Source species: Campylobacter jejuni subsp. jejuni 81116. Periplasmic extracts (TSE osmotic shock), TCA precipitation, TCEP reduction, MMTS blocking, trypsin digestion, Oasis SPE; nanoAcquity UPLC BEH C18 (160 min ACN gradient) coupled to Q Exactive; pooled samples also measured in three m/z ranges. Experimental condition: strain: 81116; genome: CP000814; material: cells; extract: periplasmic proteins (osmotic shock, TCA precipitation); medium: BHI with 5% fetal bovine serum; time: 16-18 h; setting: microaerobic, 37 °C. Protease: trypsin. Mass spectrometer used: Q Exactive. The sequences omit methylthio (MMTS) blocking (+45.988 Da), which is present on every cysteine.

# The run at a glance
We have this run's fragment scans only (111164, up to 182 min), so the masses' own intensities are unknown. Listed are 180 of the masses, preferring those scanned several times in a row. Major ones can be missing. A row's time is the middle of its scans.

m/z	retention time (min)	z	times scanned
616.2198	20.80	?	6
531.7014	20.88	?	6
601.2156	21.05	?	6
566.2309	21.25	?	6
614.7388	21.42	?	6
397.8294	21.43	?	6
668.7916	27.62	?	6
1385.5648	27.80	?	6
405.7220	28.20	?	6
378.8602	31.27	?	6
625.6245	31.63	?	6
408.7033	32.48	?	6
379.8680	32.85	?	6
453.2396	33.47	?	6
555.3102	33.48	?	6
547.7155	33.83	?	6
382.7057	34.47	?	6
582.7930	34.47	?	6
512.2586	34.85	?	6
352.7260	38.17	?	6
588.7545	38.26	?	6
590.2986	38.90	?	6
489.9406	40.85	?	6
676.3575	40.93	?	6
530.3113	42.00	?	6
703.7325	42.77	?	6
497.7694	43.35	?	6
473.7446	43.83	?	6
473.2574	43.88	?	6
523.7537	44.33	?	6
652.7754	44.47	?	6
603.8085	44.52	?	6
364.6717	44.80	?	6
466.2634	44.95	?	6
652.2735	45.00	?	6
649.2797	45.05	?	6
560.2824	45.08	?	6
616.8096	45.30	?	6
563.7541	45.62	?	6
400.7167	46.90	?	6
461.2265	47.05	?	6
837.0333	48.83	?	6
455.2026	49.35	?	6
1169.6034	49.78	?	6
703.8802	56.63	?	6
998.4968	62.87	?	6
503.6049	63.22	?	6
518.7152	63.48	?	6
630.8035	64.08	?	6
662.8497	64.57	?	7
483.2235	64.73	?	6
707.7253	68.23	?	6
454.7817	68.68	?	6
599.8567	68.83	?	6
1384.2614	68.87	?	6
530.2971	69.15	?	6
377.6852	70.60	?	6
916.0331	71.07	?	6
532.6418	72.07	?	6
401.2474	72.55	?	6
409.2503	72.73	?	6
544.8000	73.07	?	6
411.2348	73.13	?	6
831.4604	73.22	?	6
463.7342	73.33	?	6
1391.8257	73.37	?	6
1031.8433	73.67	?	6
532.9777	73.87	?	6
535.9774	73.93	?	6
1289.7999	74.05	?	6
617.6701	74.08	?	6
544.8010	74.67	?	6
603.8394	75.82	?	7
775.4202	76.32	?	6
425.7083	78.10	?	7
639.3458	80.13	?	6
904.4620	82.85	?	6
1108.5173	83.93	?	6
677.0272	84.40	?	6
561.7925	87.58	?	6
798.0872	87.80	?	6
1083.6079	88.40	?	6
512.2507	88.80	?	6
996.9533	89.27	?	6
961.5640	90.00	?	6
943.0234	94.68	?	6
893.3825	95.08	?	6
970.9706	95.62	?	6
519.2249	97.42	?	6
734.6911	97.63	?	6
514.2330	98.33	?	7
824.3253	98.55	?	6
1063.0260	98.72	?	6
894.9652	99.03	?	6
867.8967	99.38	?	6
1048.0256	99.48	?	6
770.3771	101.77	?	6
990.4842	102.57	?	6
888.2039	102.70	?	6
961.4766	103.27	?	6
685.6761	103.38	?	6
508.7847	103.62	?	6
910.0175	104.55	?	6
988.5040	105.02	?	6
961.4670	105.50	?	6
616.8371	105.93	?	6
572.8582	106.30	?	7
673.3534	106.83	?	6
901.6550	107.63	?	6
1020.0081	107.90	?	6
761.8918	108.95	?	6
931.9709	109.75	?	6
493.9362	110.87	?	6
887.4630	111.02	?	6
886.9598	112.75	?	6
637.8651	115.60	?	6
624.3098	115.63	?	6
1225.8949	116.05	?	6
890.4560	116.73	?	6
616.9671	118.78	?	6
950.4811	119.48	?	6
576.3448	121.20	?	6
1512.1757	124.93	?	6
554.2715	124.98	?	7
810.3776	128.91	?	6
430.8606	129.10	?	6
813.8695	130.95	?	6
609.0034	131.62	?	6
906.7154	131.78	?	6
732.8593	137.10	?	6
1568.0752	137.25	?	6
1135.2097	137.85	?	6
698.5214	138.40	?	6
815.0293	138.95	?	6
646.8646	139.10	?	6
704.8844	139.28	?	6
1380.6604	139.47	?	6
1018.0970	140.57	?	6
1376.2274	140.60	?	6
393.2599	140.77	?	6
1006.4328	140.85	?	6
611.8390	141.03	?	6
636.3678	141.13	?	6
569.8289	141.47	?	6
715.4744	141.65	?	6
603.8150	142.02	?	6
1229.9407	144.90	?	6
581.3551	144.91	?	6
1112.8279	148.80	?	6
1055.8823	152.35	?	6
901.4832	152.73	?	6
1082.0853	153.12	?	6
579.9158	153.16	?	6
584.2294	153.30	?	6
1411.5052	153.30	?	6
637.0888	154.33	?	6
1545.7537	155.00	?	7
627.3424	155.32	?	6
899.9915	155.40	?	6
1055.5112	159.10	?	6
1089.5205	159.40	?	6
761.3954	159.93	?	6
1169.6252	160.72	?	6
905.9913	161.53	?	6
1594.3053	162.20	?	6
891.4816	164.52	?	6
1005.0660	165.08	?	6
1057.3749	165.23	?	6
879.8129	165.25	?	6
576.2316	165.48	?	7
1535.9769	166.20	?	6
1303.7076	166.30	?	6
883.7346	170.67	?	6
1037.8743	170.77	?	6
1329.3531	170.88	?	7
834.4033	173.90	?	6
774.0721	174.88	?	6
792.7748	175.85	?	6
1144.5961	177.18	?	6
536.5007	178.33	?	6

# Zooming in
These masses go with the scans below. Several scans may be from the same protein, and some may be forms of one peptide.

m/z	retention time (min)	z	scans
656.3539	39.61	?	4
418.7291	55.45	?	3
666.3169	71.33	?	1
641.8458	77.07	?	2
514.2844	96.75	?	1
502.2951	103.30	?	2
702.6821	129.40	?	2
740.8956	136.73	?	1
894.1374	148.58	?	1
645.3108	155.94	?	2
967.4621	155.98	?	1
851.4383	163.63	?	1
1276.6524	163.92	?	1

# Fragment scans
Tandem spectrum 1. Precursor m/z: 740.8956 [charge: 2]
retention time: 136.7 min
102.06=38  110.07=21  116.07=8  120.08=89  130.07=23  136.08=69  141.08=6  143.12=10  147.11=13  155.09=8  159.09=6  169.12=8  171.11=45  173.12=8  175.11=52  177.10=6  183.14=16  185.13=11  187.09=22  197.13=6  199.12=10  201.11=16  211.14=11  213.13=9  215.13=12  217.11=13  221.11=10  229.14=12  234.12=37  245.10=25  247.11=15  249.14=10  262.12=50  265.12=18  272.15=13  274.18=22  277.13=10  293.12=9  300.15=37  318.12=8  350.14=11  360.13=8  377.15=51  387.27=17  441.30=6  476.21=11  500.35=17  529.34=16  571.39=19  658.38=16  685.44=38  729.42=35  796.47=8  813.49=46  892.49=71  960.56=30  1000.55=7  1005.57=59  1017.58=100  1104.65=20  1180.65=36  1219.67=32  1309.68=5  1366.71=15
Annotation: y(5)+ 529.34; y(7)+ +AE 729.42; y(8)+ +Y 892.49; y(9)+ +L 1005.57; y(10)+ +V 1104.65; y(11)+ +D 1219.67; b(2)+ +NF 262.12; b(3)+ +D 377.15; b(4)+ +V 476.21; a(2)+ 234.12; immonium E 102.06; immonium F 120.08; immonium Y 136.08
Proposed peptides:
- NFDVLYAEAVALR [98%]
From: 26 kDa antigen (CHQ01_06000, A0A5T2BMU8)
Looks chimeric with: LGEYGFQNALIVR, 2+, precursor 740.40. Ions: b(2)+ 171.11; b(3)+ 300.15; y(3)+ 387.27; y(4)+ 500.35; y(5)+ 571.39; y(6)+ 685.44; y(7)+ 813.49; y(8)+ 960.56; y(9)+ 1017.58; y(10)+ 1180.65; y(11)+ 1309.68; y(12)+ 1366.71

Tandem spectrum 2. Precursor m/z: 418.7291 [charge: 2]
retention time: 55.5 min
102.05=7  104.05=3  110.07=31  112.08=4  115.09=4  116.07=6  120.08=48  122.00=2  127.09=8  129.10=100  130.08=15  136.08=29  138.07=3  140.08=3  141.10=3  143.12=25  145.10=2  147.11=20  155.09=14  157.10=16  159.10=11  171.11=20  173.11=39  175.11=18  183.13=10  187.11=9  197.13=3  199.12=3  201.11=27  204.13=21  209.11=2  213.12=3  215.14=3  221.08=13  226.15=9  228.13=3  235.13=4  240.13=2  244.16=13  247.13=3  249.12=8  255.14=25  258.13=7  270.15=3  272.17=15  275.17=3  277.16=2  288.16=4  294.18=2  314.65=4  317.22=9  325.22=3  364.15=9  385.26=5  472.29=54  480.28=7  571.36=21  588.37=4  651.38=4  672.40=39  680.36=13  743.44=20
Annotation: y(1)+ +K 147.11; y(2)+ +G 204.13; y(3)+ +L 317.22; y(4)+ +Y 480.28; y(6)+ +AE 680.36; b(2)+ +GV 157.10; b(3)+ +A 228.13; a(2)+ 129.10; int. AEY 364.15; immonium E 102.05; immonium Y 136.08
Proposed peptides:
- GVAEYLGK [99%]
From: 26 kDa antigen (CHQ01_06000, A0A5T2BMU8)

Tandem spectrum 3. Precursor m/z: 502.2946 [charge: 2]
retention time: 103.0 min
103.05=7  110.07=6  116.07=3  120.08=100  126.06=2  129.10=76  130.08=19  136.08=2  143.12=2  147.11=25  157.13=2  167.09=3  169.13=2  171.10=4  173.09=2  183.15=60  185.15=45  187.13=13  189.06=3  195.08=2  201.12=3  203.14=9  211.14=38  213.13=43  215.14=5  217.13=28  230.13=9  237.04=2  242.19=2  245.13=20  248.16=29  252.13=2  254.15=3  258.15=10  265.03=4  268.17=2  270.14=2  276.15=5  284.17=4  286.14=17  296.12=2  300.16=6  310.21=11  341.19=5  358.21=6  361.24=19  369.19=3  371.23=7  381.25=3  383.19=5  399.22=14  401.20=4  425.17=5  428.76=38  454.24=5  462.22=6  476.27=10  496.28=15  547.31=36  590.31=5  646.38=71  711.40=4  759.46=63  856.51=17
Annotation: y(1)+ +K 147.11; y(2)+ +T 248.16; y(3)+ +L 361.24; y(4)+ +D 476.27; y(5)+ +A 547.31; y(6)+ +V 646.38; y(7)+ +L 759.46; y(8)+ +P 856.51; y(8)++ 428.76; b(2)+ +FP 245.13; b(3)+ +L 358.21; y(1)-H2O+ 129.10; y(1)-NH3+ 130.08; y(7)-H2O++ 371.23; a(2)+ 217.13; int. PL-CO 183.15; int. PL 211.14; int. LT 215.14; int. ADL 300.16; int. PLV 310.21; int. PLVA 381.25; int. LVAD 399.22; int. PLVAD 496.28; immonium F 120.08
Proposed peptides:
- FPLVADLTK [99%]
From: 26 kDa antigen (CHQ01_06000, A0A5T2BMU8)

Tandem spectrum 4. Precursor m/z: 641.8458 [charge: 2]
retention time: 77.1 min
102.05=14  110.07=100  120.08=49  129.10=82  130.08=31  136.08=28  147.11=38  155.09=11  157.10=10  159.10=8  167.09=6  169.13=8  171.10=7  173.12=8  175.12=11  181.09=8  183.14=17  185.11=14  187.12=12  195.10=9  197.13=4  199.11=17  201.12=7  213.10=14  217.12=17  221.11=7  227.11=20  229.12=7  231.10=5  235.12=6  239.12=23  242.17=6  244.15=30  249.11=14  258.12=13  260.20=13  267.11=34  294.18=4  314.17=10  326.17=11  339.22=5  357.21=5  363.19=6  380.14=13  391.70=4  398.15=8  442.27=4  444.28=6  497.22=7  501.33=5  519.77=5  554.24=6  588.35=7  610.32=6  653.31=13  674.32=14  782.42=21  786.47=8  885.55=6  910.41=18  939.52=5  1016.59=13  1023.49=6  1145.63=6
Annotation: y(1)+ +K 147.11; y(2)+ +L 260.20; y(4)+ +QI 501.33; y(7)+ +GVE 786.47; y(8)+ +V 885.55; y(9)+ +M 1016.59; y(10)+ +E 1145.63; b(2)+ +HE 267.11; b(3)+ +M 398.15; b(4)+ +V 497.22; b(5)+ +G 554.24; b(6)+ +V 653.31; b(8)+ +EQ 910.41; b(9)+ +I 1023.49; b(3)-H2O+ 380.14; a(2)+ 239.12; immonium H 110.07
Proposed peptides:
- HEMVGVEQILK [99%]
From: Thioredoxin reductase (trxB, A0A5Y8S5L8)

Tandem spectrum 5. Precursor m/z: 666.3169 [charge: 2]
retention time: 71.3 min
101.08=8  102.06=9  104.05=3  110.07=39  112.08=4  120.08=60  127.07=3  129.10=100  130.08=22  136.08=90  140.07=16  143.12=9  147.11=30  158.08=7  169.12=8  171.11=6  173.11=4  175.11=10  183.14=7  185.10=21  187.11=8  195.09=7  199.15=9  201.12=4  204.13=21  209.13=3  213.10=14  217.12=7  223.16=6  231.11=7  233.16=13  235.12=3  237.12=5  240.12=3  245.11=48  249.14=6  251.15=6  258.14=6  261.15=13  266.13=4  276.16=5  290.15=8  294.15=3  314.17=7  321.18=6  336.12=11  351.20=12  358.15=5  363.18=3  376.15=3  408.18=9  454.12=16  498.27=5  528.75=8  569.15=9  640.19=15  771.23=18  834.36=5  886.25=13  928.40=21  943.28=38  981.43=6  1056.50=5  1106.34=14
Annotation: y(2)+ +GK 204.13; y(3)+ +F 351.20; y(4)+ +F 498.27; y(8)+ 928.40; y(9)+ +K 1056.50; y(9)++ 528.75; b(8)+ 834.36; b(9)+ +F 981.43; y(1)-H2O+ 129.10; y(2)-NH3+ 187.11; immonium E 102.06; immonium F 120.08
Proposed peptides:
- AGFKGEDEFFGK [90%]
From: Thioredoxin reductase (trxB, A0A5Y8S5L8)

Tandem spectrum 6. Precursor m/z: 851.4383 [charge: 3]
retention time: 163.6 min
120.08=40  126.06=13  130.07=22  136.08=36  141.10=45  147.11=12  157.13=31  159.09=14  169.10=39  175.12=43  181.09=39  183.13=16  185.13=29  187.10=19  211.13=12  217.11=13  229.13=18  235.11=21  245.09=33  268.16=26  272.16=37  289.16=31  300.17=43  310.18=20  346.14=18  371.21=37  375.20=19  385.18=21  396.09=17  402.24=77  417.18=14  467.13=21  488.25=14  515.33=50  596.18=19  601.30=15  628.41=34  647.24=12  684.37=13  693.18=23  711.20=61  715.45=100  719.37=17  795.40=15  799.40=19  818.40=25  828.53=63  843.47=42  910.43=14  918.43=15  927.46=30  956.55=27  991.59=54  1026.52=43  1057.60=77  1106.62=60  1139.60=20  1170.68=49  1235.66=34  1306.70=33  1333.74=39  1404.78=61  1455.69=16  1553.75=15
Annotation: y(5)+ 684.37; y(6)+ +D 799.40; y(7)+ +Q 927.46; y(8)+ +V 1026.52; y(9)+ +I 1139.60; y(13)+ 1553.75; b(2)+ +AL 185.13; y(7)-NH3+ 910.43; b(6)-H2O+ 601.30; a(2)+ 157.13; a(3)+ 272.16; immonium F 120.08; immonium Y 136.08
Proposed peptides:
- ALDFTAPAVLGNNEIVQDFNLYK [90%]
From: 26 kDa antigen (CHQ01_06000, A0A5T2BMU8)

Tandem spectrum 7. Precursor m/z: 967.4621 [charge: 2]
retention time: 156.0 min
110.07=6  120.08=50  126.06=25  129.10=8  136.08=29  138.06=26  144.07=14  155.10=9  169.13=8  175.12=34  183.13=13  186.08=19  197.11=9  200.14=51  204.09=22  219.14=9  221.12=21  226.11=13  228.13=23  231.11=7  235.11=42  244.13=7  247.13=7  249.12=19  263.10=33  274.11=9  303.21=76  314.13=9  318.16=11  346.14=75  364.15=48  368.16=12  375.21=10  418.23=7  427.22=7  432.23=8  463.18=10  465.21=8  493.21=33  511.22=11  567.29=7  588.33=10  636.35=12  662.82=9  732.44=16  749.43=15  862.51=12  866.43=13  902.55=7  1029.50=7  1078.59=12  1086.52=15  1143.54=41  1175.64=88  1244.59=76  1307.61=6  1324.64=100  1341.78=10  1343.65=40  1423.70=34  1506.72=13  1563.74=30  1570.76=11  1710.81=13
Annotation: y(1)+ +R 175.12; y(2)+ +K 303.21; y(5)+ +AFD 636.35; y(6)+ +I 749.43; y(7)+ +I 862.51; y(9)+ +SE 1078.59; y(10)+ +P 1175.64; y(10)++ 588.33; y(11)+ +C 1324.64; y(11)++ 662.82; y(12)+ +V 1423.70; y(13)+ +F 1570.76; b(2)+ +DF 263.10; b(3)+ +T 364.15; b(4)+ +F 511.22; y(11)-NH3+ 1307.61; b(3)-H2O+ 346.14; b(4)-H2O+ 493.21; a(2)+ 235.11; int. FT-H2O 231.11; int. DK 244.13; int. FT 249.12; int. PSE 314.13; int. PSEI 427.22; immonium F 120.08
Proposed peptides:
- DFTFVCPSEIIAFDKR [99%]
From: 26 kDa antigen (CHQ01_06000, A0A5T2BMU8)

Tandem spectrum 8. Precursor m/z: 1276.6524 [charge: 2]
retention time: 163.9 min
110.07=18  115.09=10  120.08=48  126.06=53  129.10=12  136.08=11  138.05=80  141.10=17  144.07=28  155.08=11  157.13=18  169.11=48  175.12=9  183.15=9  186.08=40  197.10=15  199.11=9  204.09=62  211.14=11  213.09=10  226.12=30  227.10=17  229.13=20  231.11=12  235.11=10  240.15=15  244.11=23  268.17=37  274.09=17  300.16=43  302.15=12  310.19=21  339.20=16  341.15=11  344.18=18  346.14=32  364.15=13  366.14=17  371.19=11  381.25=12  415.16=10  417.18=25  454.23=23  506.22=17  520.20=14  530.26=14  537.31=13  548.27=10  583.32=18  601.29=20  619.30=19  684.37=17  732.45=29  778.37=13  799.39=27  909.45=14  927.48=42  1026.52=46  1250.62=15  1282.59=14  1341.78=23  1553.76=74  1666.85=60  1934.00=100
The same neutral mass as scan 6, in a different charge state and at about the same time. The peaks in common include scan 6's y(5)+, y(6)+, y(8)+ and y(13)+.
Annotation: y(4)+ 537.31; y(5)+ +F 684.37; y(6)+ +D 799.39; y(8)+ +VQ 1026.52; y(13)+ 1553.76; y(14)+ +L 1666.85; y(17)+ +PAV 1934.00; b(3)+ +ALD 300.16; b(5)+ +FT 548.27; b(6)+ +A 619.30; y(1)-H2O+ 129.10; y(7)-H2O+ 909.45; y(10)-H2O+ 1250.62; b(5)-H2O+ 530.26; b(6)-H2O+ 601.29; a(2)+ 157.13; int. PAV 268.17; int. APAV 339.20; int. DFT-H2O 346.14; int. DFT 364.15; int. PAVL 381.25; int. GNNE 415.16; immonium F 120.08; immonium Y 136.08
Proposed peptides:
- ALDFTAPAVLGNNEIVQDFNLYK [90%]
From: 26 kDa antigen (CHQ01_06000, A0A5T2BMU8)

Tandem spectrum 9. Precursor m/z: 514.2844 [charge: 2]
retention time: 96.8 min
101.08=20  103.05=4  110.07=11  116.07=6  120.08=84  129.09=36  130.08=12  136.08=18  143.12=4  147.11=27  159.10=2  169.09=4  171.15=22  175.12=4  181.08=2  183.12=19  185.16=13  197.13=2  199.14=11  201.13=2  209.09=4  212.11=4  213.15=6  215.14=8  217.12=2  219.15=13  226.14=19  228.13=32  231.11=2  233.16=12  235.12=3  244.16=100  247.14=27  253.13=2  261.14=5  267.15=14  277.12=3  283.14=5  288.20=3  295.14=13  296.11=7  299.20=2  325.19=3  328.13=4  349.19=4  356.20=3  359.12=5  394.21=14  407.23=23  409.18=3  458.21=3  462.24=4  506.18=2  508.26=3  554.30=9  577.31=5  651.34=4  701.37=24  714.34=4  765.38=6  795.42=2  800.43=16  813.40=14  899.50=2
Annotation: y(1)+ +K 147.11; y(2)+ +P 244.16; y(3)+ +Y 407.23; y(4)+ +F 554.30; y(5)+ +F 701.37; y(6)+ +V 800.43; y(7)+ +V 899.50; b(3)+ +GAV 228.13; y(1)-NH3+ 130.08; int. VF-CO 219.15; int. VF 247.14; int. VFF 394.21; int. FFY 458.21; immonium F 120.08; immonium Y 136.08
Proposed peptides:
- GAVVFFYPK [99%]
From: 26 kDa antigen (CHQ01_06000, A0A5T2BMU8)

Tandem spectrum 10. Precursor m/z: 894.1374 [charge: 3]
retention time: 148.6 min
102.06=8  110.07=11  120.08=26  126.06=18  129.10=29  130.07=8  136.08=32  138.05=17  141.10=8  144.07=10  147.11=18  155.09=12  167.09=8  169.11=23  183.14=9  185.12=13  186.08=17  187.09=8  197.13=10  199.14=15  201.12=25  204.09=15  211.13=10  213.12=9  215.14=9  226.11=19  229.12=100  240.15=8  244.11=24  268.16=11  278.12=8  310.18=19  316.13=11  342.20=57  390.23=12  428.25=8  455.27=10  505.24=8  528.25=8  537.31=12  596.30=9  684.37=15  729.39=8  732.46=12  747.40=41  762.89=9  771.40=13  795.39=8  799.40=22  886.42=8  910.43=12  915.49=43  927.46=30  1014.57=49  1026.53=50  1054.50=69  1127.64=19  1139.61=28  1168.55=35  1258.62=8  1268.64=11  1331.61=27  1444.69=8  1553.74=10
Relative to scan 6, this peptide measures about 128.10 Da heavier. Shared peaks include scan 6's y(5)+, y(6)+, y(7)+, y(8)+, y(9)+ and y(13)+.
Annotation: y(2)+ +YK 310.18; y(4)+ +NL 537.31; y(5)+ +F 684.37; y(6)+ +D 799.40; y(7)+ +Q 927.46; y(8)+ +V 1026.53; y(9)+ +I 1139.61; y(10)+ +E 1268.64; y(13)+ +GNN 1553.74; b(4)+ 428.25; b(7)+ +FTA 747.40; b(9)+ +PA 915.49; b(10)+ +V 1014.57; b(11)+ +L 1127.64; b(15)++ 771.40; y(7)-NH3+ 910.43; b(7)-H2O+ 729.39; b(15)-NH3++ 762.89; immonium E 102.06; immonium F 120.08; immonium Y 136.08
Proposed peptides:
- KALDFTAPAVLGNNEIVQDFNLYK [99%]
From: 26 kDa antigen (CHQ01_06000, A0A5T2BMU8)
Looks chimeric with: VELLYNPAFCSLATAK, 2+, precursor 893.45. Ions: b(2)+ 229.12; b(3)+ 342.20; y(8)+ 886.42; y(10)+ 1054.50; y(11)+ 1168.55; y(12)+ 1331.61

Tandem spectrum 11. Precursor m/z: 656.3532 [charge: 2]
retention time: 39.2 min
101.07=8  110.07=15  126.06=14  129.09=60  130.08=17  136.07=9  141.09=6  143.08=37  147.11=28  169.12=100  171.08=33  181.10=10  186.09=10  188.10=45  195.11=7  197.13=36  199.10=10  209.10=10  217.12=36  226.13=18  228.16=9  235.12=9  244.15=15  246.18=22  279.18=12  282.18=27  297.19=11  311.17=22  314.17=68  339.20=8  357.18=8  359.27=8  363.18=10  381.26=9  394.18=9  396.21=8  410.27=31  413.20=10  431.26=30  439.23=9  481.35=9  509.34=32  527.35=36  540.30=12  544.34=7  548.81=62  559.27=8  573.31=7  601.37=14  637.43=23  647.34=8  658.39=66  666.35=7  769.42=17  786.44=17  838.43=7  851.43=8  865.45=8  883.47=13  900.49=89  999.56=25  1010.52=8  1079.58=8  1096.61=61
Annotation: y(1)+ +K 147.11; y(2)+ +V 246.18; y(4)+ +GQ 431.26; y(5)+ +I 544.34; y(6)+ +G 601.37; y(7)+ +G 658.39; y(8)+ +Q 786.44; y(9)+ +N 900.49; y(10)+ +V 999.56; y(11)+ +P 1096.61; y(11)++ 548.81; y(8)-NH3+ 769.42; y(11)-NH3+ 1079.58; y(11)-NH3++ 540.30; a(2)+ 188.10; p-H2O++ 647.34; int. PVN 311.17; int. PVNQ 439.23; immonium Q 101.07
Proposed peptides:
- NTPVNQGGIGQVK [99%]
From: 26 kDa antigen (CHQ01_06000, A0A5T2BMU8)

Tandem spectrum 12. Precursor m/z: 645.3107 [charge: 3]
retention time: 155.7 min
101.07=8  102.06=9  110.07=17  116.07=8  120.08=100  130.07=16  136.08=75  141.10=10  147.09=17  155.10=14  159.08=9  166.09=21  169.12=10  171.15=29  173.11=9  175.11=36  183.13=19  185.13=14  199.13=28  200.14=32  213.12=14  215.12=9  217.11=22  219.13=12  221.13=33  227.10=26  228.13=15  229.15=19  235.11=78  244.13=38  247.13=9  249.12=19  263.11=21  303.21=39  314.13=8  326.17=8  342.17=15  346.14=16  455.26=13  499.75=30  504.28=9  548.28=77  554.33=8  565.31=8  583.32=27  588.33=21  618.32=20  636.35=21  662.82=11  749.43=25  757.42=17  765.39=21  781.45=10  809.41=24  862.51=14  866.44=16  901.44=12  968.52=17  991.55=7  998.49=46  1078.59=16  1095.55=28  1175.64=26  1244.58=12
Same neutral mass as scan 7, at another charge and at about the same time. Shared peaks include that scan's y(2)+, y(5)+, y(6)+, y(7)+, y(9)+, y(10)+, y(10)++ and y(11)++.
Annotation: y(2)+ +KR 303.21; y(4)+ +FD 565.31; y(5)+ +A 636.35; y(6)+ +I 749.43; y(7)+ +I 862.51; y(8)+ +E 991.55; y(9)+ +S 1078.59; y(10)+ +P 1175.64; y(10)++ 588.33; y(11)++ +C 662.82; y(4)-NH3+ 548.28; y(15)-NH3++ 901.44; a(2)+ 235.11; int. PSE 314.13; immonium E 102.06; immonium F 120.08
Proposed peptides:
- DFTFVCPSEIIAFDKR [99%]
From: 26 kDa antigen (CHQ01_06000, A0A5T2BMU8)

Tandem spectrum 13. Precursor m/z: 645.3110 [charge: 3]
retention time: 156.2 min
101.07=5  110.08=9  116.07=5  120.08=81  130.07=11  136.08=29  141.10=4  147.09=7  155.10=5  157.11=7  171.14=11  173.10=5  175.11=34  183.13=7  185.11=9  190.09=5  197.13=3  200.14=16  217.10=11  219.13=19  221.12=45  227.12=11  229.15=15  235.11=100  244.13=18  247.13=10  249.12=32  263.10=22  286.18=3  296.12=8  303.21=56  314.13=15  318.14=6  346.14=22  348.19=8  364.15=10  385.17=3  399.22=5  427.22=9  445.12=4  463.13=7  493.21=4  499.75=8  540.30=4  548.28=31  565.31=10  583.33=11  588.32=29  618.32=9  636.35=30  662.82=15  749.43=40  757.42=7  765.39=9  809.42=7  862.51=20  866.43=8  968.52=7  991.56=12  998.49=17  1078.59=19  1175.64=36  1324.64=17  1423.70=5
Same precursor as scan 12. The peaks in common include that scan's y(5)+, y(6)+, y(7)+, y(8)+, y(9)+, y(10)+, y(10)++ and y(11)++.
Annotation: y(2)+ +KR 303.21; y(4)+ +FD 565.31; y(5)+ +A 636.35; y(6)+ +I 749.43; y(7)+ +I 862.51; y(8)+ +E 991.56; y(9)+ +S 1078.59; y(10)+ +P 1175.64; y(10)++ 588.32; y(11)+ +C 1324.64; y(11)++ 662.82; y(12)+ +V 1423.70; b(2)+ +DF 263.10; b(3)+ +T 364.15; y(2)-NH3+ 286.18; y(4)-NH3+ 548.28; b(3)-H2O+ 346.14; b(4)-H2O+ 493.21; a(2)+ 235.11; int. PSE-H2O 296.12; int. PSE 314.13; int. TFV 348.19; int. CPSE 463.13; int. PSEII 540.30; immonium F 120.08
Proposed peptides:
- DFTFVCPSEIIAFDKR [99%]
From: 26 kDa antigen (CHQ01_06000, A0A5T2BMU8)

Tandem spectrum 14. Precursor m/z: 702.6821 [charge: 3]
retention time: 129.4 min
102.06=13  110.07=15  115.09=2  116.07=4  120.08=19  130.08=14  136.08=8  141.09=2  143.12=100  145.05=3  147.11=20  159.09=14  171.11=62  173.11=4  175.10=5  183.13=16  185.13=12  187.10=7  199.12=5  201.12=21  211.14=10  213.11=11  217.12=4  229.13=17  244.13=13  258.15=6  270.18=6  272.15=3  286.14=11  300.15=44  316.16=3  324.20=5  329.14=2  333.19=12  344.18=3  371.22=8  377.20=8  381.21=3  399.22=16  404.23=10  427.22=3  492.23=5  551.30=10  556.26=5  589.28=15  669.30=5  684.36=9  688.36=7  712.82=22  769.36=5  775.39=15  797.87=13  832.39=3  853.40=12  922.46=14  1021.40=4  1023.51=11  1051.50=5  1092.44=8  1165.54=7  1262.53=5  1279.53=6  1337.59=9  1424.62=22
Annotation: y(1)+ +K 147.11; y(2)+ +W 333.19; y(3)+ +A 404.23; y(4)+ +F 551.30; y(5)+ +H 688.36; y(6)+ +S 775.39; y(7)+ +F 922.46; y(8)+ +E 1051.50; y(9)+ +N 1165.54; y(11)+ +GD 1337.59; y(11)++ 669.30; y(12)+ +S 1424.62; y(12)++ 712.82; y(13)++ +I 769.36; y(14)++ +G 797.87; b(2)+ +GI 171.11; b(3)+ +E 300.15; b(4)+ +V 399.22; y(2)-NH3+ 316.16; b(4)-H2O+ 381.21; a(2)+ 143.12; int. IS 201.12; int. GIS 258.15; int. VIG 270.18; immonium E 102.06; immonium H 110.07; immonium F 120.08; immonium W 159.09
Proposed peptides:
- GIEVIGISGDNEFSHFAWK [99%]
From: 26 kDa antigen (CHQ01_06000, A0A5T2BMU8)

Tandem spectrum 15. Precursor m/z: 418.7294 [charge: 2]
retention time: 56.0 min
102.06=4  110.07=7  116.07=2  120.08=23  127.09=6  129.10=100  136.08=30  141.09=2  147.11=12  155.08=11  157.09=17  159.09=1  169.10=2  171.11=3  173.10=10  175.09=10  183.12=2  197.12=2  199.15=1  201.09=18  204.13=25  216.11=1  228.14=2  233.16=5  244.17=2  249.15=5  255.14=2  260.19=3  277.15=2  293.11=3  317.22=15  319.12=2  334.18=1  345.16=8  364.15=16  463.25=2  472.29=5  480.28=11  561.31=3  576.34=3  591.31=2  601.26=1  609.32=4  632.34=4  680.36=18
The same precursor as scan 2. Shared peaks include that scan's b(3)+, y(1)+, y(2)+, y(3)+, y(4)+ and y(6)+.
Annotation: y(1)+ +K 147.11; y(2)+ +G 204.13; y(3)+ +L 317.22; y(4)+ +Y 480.28; y(5)+ +E 609.32; y(6)+ +A 680.36; b(3)+ +GVA 228.14; y(4)-NH3+ 463.25; y(5)-H2O+ 591.31; a(2)+ 129.10; int. YL 277.15; int. EY 293.11; int. YLG 334.18; int. AEY 364.15; immonium E 102.06; immonium Y 136.08
Proposed peptides:
- GVAEYLGK [99%]
From: 26 kDa antigen (CHQ01_06000, A0A5T2BMU8)

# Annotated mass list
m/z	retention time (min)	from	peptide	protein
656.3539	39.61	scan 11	NTPVNQGGIGQVK	26 kDa antigen (A0A5T2BMU8)
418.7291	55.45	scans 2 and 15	GVAEYLGK	26 kDa antigen (A0A5T2BMU8)
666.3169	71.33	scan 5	AGFKGEDEFFGK	trxB
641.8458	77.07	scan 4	HEMVGVEQILK	trxB
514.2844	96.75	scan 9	GAVVFFYPK	26 kDa antigen (A0A5T2BMU8)
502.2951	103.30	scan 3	FPLVADLTK	26 kDa antigen (A0A5T2BMU8)
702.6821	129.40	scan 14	GIEVIGISGDNEFSHFAWK	26 kDa antigen (A0A5T2BMU8)
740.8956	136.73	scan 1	NFDVLYAEAVALR	26 kDa antigen (A0A5T2BMU8)
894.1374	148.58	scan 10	KALDFTAPAVLGNNEIVQDFNLYK	26 kDa antigen (A0A5T2BMU8)
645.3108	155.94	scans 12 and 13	DFTFVCPSEIIAFDKR	26 kDa antigen (A0A5T2BMU8)
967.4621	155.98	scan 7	DFTFVCPSEIIAFDKR	26 kDa antigen (A0A5T2BMU8)
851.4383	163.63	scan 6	ALDFTAPAVLGNNEIVQDFNLYK	26 kDa antigen (A0A5T2BMU8)
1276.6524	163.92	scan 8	ALDFTAPAVLGNNEIVQDFNLYK	26 kDa antigen (A0A5T2BMU8)

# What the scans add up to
- Scans 1, 2, 3, 6, 7, 8, 9, 10, 11, 12, 13, 14 and 15: 9 peptides of 26 kDa antigen (CHQ01_06000, A0A5T2BMU8). These scans cover residues 6-29, 35-59, 67-107, 112-124 and 186-193 of its 198 residues.
- Scans 4 and 5: 2 peptides of Thioredoxin reductase (trxB, A0A5Y8S5L8). These scans cover residues 76-86 and 118-129 of its 312 residues.